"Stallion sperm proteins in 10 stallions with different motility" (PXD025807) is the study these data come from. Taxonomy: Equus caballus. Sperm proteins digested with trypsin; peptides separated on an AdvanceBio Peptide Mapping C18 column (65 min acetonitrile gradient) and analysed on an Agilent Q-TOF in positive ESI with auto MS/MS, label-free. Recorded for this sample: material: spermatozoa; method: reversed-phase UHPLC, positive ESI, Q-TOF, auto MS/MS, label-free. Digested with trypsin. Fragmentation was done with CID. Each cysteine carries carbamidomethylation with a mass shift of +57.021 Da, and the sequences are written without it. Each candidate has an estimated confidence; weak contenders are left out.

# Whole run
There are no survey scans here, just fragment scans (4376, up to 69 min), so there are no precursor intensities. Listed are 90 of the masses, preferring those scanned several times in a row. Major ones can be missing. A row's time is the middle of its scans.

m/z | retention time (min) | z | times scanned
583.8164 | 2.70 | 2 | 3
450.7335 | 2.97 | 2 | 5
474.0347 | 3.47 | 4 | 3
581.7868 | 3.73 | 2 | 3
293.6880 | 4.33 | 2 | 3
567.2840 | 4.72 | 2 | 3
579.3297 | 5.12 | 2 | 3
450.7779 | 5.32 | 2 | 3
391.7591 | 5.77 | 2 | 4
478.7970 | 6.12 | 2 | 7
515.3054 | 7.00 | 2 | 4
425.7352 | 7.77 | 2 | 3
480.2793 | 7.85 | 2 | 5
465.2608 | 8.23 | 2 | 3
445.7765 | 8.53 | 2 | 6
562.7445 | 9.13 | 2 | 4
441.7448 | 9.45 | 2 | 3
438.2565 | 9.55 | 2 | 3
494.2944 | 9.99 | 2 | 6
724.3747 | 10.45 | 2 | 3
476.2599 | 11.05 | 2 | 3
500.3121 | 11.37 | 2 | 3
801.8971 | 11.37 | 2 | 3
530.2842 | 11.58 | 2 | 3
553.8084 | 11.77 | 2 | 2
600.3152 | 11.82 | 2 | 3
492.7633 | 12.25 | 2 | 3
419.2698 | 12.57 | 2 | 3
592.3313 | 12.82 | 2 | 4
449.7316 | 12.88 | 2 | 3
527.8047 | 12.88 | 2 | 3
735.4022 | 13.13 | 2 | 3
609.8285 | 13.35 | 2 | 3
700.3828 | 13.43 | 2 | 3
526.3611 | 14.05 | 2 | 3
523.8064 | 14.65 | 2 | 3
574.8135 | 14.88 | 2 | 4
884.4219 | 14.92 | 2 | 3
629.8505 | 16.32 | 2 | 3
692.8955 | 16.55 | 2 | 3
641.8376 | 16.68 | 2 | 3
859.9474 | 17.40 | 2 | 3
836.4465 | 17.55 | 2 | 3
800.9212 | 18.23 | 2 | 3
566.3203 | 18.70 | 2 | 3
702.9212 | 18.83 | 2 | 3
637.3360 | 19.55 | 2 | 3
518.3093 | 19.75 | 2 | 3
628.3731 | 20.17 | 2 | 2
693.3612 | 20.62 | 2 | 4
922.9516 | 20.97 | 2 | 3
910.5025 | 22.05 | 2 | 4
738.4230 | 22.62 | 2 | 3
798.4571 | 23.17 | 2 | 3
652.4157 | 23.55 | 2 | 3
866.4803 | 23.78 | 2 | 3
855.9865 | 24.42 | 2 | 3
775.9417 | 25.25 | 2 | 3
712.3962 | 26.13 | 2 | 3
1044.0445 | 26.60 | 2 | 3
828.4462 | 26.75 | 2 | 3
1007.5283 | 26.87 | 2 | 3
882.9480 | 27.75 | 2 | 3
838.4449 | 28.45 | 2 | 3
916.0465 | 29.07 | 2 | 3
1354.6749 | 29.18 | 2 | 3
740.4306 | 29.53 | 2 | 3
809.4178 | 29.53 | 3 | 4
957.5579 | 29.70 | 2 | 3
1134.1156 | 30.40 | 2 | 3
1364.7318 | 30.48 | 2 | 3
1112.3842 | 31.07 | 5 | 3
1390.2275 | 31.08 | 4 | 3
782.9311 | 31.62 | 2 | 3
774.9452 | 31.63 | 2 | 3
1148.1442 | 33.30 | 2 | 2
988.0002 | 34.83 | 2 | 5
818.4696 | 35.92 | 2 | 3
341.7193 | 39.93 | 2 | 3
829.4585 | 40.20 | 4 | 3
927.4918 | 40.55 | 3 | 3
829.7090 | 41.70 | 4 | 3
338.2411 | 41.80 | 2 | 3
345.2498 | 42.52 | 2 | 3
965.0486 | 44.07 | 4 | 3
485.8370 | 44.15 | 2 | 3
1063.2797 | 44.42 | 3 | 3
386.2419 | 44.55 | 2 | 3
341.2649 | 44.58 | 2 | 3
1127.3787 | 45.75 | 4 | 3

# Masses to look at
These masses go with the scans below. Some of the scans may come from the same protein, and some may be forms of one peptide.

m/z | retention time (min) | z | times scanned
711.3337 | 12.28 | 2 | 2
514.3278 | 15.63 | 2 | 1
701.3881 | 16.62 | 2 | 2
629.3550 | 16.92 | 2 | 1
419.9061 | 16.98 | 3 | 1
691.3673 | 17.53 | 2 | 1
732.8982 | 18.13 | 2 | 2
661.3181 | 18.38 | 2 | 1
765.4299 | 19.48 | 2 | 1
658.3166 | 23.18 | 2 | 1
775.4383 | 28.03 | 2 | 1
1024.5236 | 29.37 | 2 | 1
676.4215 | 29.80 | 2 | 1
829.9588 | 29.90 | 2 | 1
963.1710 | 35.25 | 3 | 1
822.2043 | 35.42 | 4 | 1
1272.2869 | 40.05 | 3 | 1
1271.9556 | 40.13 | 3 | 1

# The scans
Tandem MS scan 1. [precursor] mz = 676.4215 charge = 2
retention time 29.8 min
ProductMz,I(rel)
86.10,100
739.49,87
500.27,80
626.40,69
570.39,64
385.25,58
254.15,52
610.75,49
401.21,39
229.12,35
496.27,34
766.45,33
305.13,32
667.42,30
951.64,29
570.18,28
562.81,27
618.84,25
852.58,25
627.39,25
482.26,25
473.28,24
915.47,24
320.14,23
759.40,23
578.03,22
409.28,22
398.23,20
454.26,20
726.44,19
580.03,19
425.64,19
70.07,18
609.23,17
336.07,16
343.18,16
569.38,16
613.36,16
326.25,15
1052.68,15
Peak labels: 86.10 = immonium L/I, 739.49 = y7, 500.27 = b5, 626.40 = y6, 385.25 = y3, 401.21 = b4, 229.12 = b2, 667.42 = precursor-H2O++, 951.64 = y9, 852.58 = y8, 482.26 = b5-H2O, 726.44 = b7, 70.07 = immonium P, 569.38 = y5, 613.36 = b6, 1052.68 = y10
Sequences that fit:
  IDATVLLGALPLR	99%
Source protein: Phosphatidylglycerophosphatase and protein-tyrosine phosphatase 1 (PTPMT1, F6S2U8)

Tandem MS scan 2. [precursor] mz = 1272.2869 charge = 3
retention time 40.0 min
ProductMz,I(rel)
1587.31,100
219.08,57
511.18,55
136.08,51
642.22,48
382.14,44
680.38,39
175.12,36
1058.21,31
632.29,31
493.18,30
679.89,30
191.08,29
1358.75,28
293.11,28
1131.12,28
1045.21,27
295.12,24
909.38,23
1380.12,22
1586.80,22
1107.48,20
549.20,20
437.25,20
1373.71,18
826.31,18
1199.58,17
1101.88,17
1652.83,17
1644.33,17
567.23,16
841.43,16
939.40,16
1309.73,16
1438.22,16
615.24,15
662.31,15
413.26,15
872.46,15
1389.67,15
Peak labels: 1587.31 = y26++ iso1, 219.08 = b2, 511.18 = b4, 136.08 = immonium Y, 642.22 = b5, 382.14 = b3, 175.12 = y1, 493.18 = b4-H2O, 679.89 = y11++, 191.08 = a2, 1358.75 = y11, 293.11 = internal YE, 1131.12 = y18++, 1586.80 = y26++, 437.25 = y3, 1373.71 = y22++, 826.31 = b7, 939.40 = b8, 1438.22 = y23++, 872.46 = y7
Sequences that fit:
  SMYEMPSLEQDLEQLYQELQPLYLNLHAYVR picked at isotope +1	65%
  SMYEMPSLEQ(deam)DLEQLYQELQPLYLNLHAYVR	5%
A deamidated peptide is hard to tell from a heavier isotope of the unmodified one.
Source protein: Angiotensin-converting enzyme (ACE, F6ZSR4), if the peptide is right

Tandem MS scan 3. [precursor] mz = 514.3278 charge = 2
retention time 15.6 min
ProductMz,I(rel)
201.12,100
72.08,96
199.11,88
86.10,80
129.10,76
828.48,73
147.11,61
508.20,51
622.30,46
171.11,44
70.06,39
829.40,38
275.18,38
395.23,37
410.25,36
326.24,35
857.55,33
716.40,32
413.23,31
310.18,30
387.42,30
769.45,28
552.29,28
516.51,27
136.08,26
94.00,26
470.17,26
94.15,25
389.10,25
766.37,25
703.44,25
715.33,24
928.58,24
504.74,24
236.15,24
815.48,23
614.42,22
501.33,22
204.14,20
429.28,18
Peak labels: 72.08 = immonium V, 199.11 = b4-NH3++, 86.10 = immonium L/I, 129.10 = y1-H2O, 147.11 = y1, 171.11 = b2, 857.55 = y7, 928.58 = y8, 614.42 = y5, 429.28 = y7++
Sequences that fit:
  VADKIQLIK	98%
Source protein: Phosphoglycerate kinase 2 (PGK2, Q8MIF7)

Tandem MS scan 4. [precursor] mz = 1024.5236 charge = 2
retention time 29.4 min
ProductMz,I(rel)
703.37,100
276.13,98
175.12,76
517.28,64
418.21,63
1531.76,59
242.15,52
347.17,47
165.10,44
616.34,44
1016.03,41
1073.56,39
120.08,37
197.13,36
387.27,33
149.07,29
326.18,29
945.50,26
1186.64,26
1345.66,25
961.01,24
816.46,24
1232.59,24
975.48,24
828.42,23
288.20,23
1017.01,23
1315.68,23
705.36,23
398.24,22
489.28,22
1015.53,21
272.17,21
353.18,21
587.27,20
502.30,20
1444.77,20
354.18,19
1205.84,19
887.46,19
Peak labels: 703.37 = y6, 276.13 = b2, 175.12 = y1, 517.28 = b5, 418.21 = b4, 1531.76 = y13, 242.15 = internal LQ, 347.17 = b3, 616.34 = y5, 1073.56 = y9, 120.08 = immonium F, 387.27 = y3, 945.50 = y8, 1186.64 = y10, 1345.66 = b12, 816.46 = y7, 1232.59 = b11, 975.48 = b9, 288.20 = y2, 1315.68 = y11, 489.28 = a5, 502.30 = y4
Sequences that fit:
  FQAAVSEELQELSNDVLR	99%
Source protein: F-actin-capping protein subunit alpha (LOC111773936, A0A3Q2HB92)

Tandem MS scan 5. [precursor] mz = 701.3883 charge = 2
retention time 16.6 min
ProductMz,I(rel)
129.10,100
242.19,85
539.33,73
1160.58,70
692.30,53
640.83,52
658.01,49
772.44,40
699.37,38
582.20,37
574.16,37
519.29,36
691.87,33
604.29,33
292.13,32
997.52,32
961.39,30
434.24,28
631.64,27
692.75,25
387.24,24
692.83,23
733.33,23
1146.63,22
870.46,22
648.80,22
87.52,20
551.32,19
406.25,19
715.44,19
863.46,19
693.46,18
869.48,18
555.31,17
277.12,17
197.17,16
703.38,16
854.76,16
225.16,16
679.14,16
Peak labels: 242.19 = b2, 539.33 = y5, 1160.58 = y10, 699.37 = y6, 997.52 = y9, 387.24 = b3-H2O, 863.46 = b7, 869.48 = y8, 225.16 = b2-NH3
Sequences that fit:
  LKYQGLCPPVAR	90%
Source protein: Angiotensin-converting enzyme (ACE, F6ZSR4)

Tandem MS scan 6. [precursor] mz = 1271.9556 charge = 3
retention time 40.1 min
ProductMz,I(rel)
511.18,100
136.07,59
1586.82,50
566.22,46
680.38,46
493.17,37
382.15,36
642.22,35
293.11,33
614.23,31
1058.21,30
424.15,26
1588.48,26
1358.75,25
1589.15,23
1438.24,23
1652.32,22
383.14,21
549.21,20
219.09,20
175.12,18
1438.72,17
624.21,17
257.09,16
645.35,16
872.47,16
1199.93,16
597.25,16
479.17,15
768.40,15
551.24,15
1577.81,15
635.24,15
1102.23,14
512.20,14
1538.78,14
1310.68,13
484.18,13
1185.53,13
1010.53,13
Peak labels: 511.18 = b4, 136.07 = immonium Y, 1586.82 = y26++, 493.17 = b4-H2O, 382.15 = b3, 642.22 = b5, 293.11 = internal YE, 614.23 = a5, 424.15 = internal MYE, 1358.75 = y11, 1438.24 = y23++, 1652.32 = y27++, 175.12 = y1, 624.21 = b5-H2O, 645.35 = y5, 872.47 = y7, 1577.81 = y26-H2O++, 1010.53 = y16++
Sequences that fit:
  SMYEMPSLEQDLEQLYQELQPLYLNLHAYVR	90%
Source protein: Angiotensin-converting enzyme (ACE, F6ZSR4)

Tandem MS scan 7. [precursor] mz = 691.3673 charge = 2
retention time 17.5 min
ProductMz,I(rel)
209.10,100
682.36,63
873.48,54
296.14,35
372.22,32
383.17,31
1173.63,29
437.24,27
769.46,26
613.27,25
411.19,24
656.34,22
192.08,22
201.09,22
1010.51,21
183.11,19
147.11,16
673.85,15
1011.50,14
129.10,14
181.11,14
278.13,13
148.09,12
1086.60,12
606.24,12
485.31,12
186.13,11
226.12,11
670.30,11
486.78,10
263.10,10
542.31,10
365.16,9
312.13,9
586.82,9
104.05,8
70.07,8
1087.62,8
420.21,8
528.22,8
Peak labels: 209.10 = b2, 682.36 = precursor-H2O++, 296.14 = b3, 372.22 = y3, 383.17 = b4, 1173.63 = y11, 769.46 = y7, 613.27 = b6, 1010.51 = b10, 147.11 = y1, 129.10 = y1-H2O, 181.11 = a2, 278.13 = b3-H2O, 1086.60 = y10, 485.31 = y4, 226.12 = internal PQ, 670.30 = b7, 365.16 = b4-H2O, 104.05 = immonium M, 70.07 = immonium P
Sequences that fit:
  AHSSMVGINLPQK	99%
Source protein: Phosphoglycerate kinase 2 (PGK2, Q8MIF7)

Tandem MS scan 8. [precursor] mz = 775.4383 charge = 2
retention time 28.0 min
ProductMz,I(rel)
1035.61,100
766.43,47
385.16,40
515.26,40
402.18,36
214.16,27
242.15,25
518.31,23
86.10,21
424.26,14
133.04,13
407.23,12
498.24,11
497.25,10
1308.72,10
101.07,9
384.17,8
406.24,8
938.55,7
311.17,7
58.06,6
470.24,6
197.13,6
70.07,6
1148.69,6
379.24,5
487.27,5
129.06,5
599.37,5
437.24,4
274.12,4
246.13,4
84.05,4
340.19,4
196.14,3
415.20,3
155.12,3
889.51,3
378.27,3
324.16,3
Peak labels: 1035.61 = y9, 766.43 = precursor-H2O++, 385.16 = b3-NH3, 515.26 = b4, 402.18 = b3, 214.16 = a2, 242.15 = b2, 518.31 = y9++, 86.10 = immonium L/I, 133.04 = immonium C(cam), 498.24 = b4-NH3, 497.25 = b4-H2O, 1308.72 = y11, 101.07 = a1, 384.17 = b3-H2O, 938.55 = y8, 70.07 = immonium P, 1148.69 = y10, 487.27 = a4, 599.37 = y5, 437.24 = internal IPPE, 84.05 = immonium E-H2O, 340.19 = internal PEL, 324.16 = internal PPE
Sequences that fit:
  QICIPPELPELLK	90%
Source protein: Rhophilin associated tail protein 1 (ROPN1, F6VE27)

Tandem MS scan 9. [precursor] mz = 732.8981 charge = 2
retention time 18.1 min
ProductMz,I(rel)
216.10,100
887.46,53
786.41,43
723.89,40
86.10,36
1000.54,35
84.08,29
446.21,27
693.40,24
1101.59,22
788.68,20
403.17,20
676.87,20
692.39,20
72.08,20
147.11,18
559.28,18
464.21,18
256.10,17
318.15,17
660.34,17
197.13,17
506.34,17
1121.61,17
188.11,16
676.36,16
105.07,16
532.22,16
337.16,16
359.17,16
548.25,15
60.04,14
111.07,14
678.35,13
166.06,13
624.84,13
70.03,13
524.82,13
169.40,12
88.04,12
Peak labels: 887.46 = y8, 786.41 = y7, 723.89 = precursor-NH3++, 86.10 = immonium L/I, 1000.54 = y9, 84.08 = immonium K-NH3, 1101.59 = y10, 60.04 = a1, 624.84 = y11++
Sequences that fit:
  SKFTITPGSEQIR picked at isotope +1	80%

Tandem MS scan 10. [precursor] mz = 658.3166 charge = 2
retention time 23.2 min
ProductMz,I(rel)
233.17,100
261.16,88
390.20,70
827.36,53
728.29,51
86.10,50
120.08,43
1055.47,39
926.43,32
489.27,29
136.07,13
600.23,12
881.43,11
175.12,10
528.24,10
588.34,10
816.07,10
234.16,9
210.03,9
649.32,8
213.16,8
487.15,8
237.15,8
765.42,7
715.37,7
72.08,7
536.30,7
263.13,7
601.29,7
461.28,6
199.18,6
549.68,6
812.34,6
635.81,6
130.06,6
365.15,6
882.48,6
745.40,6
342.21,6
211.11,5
Peak labels: none
Sequences that fit: unassigned

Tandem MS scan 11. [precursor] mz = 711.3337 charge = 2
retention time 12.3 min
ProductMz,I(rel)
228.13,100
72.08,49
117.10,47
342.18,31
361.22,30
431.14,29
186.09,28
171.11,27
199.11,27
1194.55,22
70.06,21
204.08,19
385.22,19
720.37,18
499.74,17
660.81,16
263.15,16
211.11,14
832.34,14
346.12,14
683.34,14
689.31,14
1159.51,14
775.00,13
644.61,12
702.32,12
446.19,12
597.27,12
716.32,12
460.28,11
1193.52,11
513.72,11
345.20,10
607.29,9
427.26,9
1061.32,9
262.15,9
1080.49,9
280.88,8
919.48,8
Peak labels: 228.13 = b2, 72.08 = immonium V, 342.18 = b3, 361.22 = y3, 720.37 = y6, 211.11 = b2-NH3, 832.34 = b7, 346.12 = internal NCA, 1159.51 = b10, 702.32 = precursor-NH3++, 597.27 = y10++, 460.28 = y4, 1193.52 = y10, 262.15 = y2, 919.48 = y8
Sequences that fit:
  VQNCAQMEVVSR picked at isotope +1	90%
Source protein: Dpy-19 like 2 (DPY19L2, A0A3Q2GVU4)

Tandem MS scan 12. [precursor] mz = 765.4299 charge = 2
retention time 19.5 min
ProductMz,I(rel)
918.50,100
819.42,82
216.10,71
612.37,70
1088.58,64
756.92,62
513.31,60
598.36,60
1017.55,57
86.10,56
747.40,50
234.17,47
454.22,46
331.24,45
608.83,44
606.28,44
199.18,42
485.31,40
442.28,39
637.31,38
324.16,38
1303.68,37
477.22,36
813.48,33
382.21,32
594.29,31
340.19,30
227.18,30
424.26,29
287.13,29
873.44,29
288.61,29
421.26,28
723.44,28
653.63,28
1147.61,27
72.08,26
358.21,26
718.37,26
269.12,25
Peak labels: 918.50 = y8, 819.42 = y7, 216.10 = internal SQ, 612.37 = b6, 1088.58 = y10, 756.92 = precursor-NH3++, 513.31 = b5, 1017.55 = y9, 86.10 = immonium L/I, 608.83 = y11++, 199.18 = a2, 485.31 = a5, 1303.68 = y12, 477.22 = y4, 227.18 = b2, 424.26 = b4-H2O, 287.13 = internal SQA, 72.08 = immonium V, 718.37 = y6
Sequences that fit:
  IISQAVVTIQACAR	99%
Source protein: IQ domain-containing protein N (A0A9L0S995)

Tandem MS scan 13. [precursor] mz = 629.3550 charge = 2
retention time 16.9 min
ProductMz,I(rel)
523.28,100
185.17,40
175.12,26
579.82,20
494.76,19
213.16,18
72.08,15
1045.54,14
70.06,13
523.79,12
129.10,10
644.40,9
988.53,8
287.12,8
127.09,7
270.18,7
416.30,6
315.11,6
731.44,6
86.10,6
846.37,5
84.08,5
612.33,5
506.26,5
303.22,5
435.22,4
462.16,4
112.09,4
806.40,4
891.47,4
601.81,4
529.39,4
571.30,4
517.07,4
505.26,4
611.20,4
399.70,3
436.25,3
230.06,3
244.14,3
Peak labels: 523.28 = y9++, 185.17 = a2, 175.12 = y1, 579.82 = y10++, 494.76 = y8++, 213.16 = b2, 72.08 = immonium V, 1045.54 = y9, 70.06 = immonium P, 644.40 = y5, 988.53 = y8, 270.18 = b3, 416.30 = y3, 315.11 = internal GPC, 731.44 = y6, 86.10 = immonium L/I, 84.08 = immonium K-NH3, 303.22 = y2, 891.47 = y7, 529.39 = y4, 571.30 = y10-NH3++
Sequences that fit:
  VLGPCSDILKR	99%
Source protein: cAMP-dependent protein kinase type I-alpha regulatory subunit (PRKAR1A, A0A9L0TGY4)

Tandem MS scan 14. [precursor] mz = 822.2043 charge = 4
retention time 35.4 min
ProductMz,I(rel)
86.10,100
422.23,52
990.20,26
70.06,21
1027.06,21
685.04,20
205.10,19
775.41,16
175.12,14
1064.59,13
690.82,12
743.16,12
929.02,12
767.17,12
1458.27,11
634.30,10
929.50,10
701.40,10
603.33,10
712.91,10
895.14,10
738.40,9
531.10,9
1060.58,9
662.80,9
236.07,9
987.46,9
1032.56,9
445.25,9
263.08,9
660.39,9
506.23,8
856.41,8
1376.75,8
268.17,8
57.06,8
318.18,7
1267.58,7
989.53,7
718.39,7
Peak labels: 86.10 = immonium L/I, 990.20 = y28+++, 70.06 = immonium P, 1027.06 = y19++, 685.04 = y19+++, 205.10 = b2, 775.41 = y7, 175.12 = y1, 929.02 = y17++, 895.14 = b26+++, 1060.58 = y10, 660.39 = y6, 268.17 = internal GLP, 318.18 = b3, 989.53 = y9
Sequences that fit:
  FGLPSPDHVLGLPVGNYVHLLATIDGVMVVR	90%
Source protein: NADH-cytochrome b5 reductase (CYB5R2, A0A9L0TM57)

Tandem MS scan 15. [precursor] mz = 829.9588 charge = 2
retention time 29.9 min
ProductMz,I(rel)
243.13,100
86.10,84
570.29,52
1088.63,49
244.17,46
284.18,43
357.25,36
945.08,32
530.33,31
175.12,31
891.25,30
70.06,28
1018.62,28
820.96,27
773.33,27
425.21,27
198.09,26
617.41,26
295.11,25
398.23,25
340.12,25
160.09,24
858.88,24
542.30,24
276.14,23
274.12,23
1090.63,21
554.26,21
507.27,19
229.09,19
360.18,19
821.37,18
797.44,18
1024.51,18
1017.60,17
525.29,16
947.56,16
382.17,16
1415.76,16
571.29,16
Peak labels: 243.13 = b2, 86.10 = immonium L/I, 1088.63 = y10, 244.17 = y2, 357.25 = y3, 70.06 = immonium P, 820.96 = precursor-H2O++, 617.41 = y5, 554.26 = b5-NH3, 1024.51 = b10-H2O, 1017.60 = y9, 1415.76 = b13, 571.29 = b5
Sequences that fit:
  LEN(deam)NVAAELSFILPK	40%
  LENNVAAELSFILPK picked at isotope +1	15%
  LENN(deam)VAAELSFILPK	15%
Source protein: ATP binding cassette subfamily A member 14 (ABCA14, F6UX18), if the peptide is right

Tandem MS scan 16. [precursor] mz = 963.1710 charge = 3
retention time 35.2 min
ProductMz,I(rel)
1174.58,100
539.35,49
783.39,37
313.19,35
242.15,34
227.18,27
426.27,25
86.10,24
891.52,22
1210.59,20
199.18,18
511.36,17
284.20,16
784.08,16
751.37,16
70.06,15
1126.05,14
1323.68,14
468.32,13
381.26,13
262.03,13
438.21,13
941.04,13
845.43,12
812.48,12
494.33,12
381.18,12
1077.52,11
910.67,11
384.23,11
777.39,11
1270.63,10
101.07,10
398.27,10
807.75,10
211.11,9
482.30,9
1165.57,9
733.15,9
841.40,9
Peak labels: 1174.58 = y20++, 539.35 = b5, 313.19 = internal IQA, 227.18 = b2, 86.10 = immonium L/I, 199.18 = a2, 511.36 = a5, 70.06 = immonium P, 1126.05 = y19++, 468.32 = b4, 845.43 = y14-H2O++, 381.18 = internal PPGE, 1077.52 = y18++, 101.07 = immonium Q, 1165.57 = y20-H2O++
Sequences that fit:
  LLIQAPPGEFLNAFDDLCLLVRDEK picked at isotope +1	60%
Source protein: F-actin-capping protein subunit alpha (LOC111773936, A0A3Q2HB92), if the peptide is right

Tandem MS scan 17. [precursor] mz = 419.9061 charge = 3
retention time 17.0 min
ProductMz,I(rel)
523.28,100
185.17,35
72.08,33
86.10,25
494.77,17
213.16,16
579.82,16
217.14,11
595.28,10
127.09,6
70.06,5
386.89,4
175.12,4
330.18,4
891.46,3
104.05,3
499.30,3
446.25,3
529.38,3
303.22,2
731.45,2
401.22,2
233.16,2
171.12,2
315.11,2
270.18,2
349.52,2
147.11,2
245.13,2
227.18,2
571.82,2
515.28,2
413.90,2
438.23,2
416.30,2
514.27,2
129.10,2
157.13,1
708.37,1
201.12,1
Same neutral mass as scan 13, in a different charge state and at about the same time. The peaks in common include that scan's y2, y3, y4, y6, y7, y8++, y9++ and y10++.
Peak labels: 523.28 = y9++, 185.17 = a2, 72.08 = immonium V, 86.10 = immonium L/I, 494.77 = y8++, 213.16 = b2, 579.82 = y10++, 70.06 = immonium P, 386.89 = y10+++, 175.12 = y1, 330.18 = y8+++, 891.46 = y7, 446.25 = y7++, 529.38 = y4, 303.22 = y2, 731.45 = y6, 171.12 = internal LG, 315.11 = internal GPC, 270.18 = b3, 227.18 = internal IL, 413.90 = precursor-H2O+++, 416.30 = y3, 514.27 = y9-H2O++
Sequences that fit:
  VLGPCSDILKR	99%
Source protein: cAMP-dependent protein kinase type I-alpha regulatory subunit (PRKAR1A, A0A9L0TGY4)

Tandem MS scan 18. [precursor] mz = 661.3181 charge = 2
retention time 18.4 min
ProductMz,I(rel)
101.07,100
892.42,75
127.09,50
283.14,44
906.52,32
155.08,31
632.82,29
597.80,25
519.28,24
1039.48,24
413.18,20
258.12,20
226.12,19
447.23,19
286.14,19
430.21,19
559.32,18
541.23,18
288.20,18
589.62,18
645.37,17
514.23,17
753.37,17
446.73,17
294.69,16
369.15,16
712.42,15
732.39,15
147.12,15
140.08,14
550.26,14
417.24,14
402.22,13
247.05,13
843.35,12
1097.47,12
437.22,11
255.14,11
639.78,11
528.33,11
Peak labels: 101.07 = immonium Q, 892.42 = y7, 127.09 = a2, 283.14 = b3, 155.08 = b2, 632.82 = y10++, 1039.48 = y8, 413.18 = b4-NH3, 226.12 = internal PQ, 430.21 = b4, 288.20 = y2, 645.37 = y5, 732.39 = y6, 417.24 = y3, 255.14 = a3
Sequences that fit:
  GPQFCSEVELR	99%
Source protein: Angiotensin-converting enzyme (ACE, F6ZSR4)

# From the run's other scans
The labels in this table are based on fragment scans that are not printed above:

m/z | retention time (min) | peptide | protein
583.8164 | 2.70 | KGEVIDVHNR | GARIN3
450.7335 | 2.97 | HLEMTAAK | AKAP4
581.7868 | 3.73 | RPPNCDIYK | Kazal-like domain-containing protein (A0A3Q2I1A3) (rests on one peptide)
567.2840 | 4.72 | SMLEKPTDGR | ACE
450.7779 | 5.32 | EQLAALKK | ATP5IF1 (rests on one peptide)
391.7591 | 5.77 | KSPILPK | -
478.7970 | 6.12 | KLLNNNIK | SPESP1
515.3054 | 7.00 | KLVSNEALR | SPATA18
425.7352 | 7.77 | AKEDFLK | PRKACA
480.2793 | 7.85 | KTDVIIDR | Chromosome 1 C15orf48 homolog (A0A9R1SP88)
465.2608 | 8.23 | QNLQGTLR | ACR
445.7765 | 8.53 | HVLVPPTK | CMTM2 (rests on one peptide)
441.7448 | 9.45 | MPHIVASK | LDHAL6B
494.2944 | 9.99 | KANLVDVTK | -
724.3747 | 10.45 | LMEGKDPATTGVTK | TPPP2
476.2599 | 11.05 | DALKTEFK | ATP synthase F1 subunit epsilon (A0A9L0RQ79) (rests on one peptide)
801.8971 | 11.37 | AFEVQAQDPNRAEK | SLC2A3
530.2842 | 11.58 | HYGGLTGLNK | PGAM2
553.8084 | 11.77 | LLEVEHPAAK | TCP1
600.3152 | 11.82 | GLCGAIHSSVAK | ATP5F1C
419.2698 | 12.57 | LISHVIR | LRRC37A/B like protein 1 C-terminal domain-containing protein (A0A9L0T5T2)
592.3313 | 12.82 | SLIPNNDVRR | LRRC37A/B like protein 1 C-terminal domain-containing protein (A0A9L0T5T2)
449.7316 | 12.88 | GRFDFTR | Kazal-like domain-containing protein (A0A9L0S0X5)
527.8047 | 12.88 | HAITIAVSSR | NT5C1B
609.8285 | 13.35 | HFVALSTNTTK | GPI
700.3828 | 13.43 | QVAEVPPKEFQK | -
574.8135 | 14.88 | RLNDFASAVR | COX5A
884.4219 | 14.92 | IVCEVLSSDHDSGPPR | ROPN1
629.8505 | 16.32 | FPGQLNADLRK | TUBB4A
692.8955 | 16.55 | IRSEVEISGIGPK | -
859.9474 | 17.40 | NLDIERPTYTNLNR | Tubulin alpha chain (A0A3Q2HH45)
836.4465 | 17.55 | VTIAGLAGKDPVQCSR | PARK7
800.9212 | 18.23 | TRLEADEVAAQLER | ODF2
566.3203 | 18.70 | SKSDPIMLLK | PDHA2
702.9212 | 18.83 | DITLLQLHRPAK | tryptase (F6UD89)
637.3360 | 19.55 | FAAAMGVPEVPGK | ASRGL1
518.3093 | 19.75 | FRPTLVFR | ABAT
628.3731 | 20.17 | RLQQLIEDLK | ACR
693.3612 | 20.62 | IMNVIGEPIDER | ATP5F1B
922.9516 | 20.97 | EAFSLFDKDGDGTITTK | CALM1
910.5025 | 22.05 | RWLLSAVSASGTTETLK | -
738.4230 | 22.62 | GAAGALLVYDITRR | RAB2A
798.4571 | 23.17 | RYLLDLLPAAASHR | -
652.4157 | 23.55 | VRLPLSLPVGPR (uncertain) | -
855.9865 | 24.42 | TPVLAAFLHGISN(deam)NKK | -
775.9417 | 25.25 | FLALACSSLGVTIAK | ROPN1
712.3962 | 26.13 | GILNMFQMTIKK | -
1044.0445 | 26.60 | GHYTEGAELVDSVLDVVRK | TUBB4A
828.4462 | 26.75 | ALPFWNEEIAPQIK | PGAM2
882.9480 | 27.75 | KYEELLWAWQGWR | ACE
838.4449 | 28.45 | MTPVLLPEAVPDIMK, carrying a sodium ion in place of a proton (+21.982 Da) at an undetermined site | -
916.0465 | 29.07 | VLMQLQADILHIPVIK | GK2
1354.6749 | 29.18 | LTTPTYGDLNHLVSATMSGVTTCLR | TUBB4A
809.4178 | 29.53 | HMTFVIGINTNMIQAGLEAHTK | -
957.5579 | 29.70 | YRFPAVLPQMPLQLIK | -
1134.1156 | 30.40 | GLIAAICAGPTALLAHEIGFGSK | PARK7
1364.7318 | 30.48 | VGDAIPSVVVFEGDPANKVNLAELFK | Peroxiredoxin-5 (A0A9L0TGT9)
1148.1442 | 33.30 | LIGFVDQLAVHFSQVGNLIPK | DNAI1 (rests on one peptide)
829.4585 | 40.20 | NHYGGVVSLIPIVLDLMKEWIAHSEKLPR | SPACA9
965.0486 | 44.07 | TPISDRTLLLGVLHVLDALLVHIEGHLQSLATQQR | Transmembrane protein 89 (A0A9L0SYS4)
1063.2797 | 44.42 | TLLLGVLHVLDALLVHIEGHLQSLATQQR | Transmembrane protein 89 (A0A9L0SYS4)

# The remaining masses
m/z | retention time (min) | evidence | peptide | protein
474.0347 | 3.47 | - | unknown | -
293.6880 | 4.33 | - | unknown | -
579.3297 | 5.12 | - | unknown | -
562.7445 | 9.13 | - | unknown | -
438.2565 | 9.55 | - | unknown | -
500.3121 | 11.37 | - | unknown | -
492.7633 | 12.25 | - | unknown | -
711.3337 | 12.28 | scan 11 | VQNCAQMEVVSR picked at isotope +1 | DPY19L2
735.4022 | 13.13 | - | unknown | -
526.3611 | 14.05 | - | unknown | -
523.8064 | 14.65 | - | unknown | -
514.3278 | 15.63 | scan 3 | VADKIQLIK | PGK2
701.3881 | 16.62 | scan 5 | LKYQGLCPPVAR | ACE
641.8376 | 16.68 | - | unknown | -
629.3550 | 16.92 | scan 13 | VLGPCSDILKR | PRKAR1A
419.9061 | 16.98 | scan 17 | VLGPCSDILKR | PRKAR1A
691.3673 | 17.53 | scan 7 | AHSSMVGINLPQK | PGK2
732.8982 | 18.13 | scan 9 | SKFTITPGSEQIR picked at isotope +1 (uncertain) | -
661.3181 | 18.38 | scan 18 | GPQFCSEVELR | ACE
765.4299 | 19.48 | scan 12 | IISQAVVTIQACAR | IQ domain-containing protein N (A0A9L0S995)
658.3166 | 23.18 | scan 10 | unknown | -
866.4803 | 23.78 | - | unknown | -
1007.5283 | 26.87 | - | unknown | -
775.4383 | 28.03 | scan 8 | QICIPPELPELLK | ROPN1
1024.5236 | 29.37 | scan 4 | FQAAVSEELQELSNDVLR | F-actin-capping protein subunit alpha (A0A3Q2HB92)
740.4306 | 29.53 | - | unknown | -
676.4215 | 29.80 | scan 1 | IDATVLLGALPLR | PTPMT1
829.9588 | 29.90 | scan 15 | LEN(deam)NVAAELSFILPK (only a guess) | ABCA14, if the peptide is right
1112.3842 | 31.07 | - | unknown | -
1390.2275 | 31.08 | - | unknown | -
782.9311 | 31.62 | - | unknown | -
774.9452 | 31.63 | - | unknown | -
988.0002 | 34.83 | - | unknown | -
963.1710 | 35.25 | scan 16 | LLIQAPPGEFLNAFDDLCLLVRDEK picked at isotope +1 (uncertain) | F-actin-capping protein subunit alpha (A0A3Q2HB92), if the peptide is right
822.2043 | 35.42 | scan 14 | FGLPSPDHVLGLPVGNYVHLLATIDGVMVVR | CYB5R2
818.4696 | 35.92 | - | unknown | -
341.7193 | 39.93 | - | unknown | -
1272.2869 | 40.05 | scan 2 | SMYEMPSLEQDLEQLYQELQPLYLNLHAYVR picked at isotope +1 (uncertain) | ACE, if the peptide is right
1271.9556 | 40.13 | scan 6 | SMYEMPSLEQDLEQLYQELQPLYLNLHAYVR | ACE
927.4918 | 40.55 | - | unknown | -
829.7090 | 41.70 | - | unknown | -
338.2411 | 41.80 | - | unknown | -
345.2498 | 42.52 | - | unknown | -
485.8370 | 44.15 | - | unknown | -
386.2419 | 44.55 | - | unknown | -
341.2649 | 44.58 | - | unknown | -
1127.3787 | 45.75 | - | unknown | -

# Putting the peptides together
- Scans 3 and 7: 2 peptides of Phosphoglycerate kinase 2 (PGK2, Q8MIF7). These scans cover residues 172-184 and 217-225 of its 417 residues.
- Scans 5, 6 and 18: 3 peptides of Angiotensin-converting enzyme (ACE, F6ZSR4). These scans cover residues 847-877, 1115-1126 and 1314-1324 of its 1326 residues. Scan 2 may belong here too.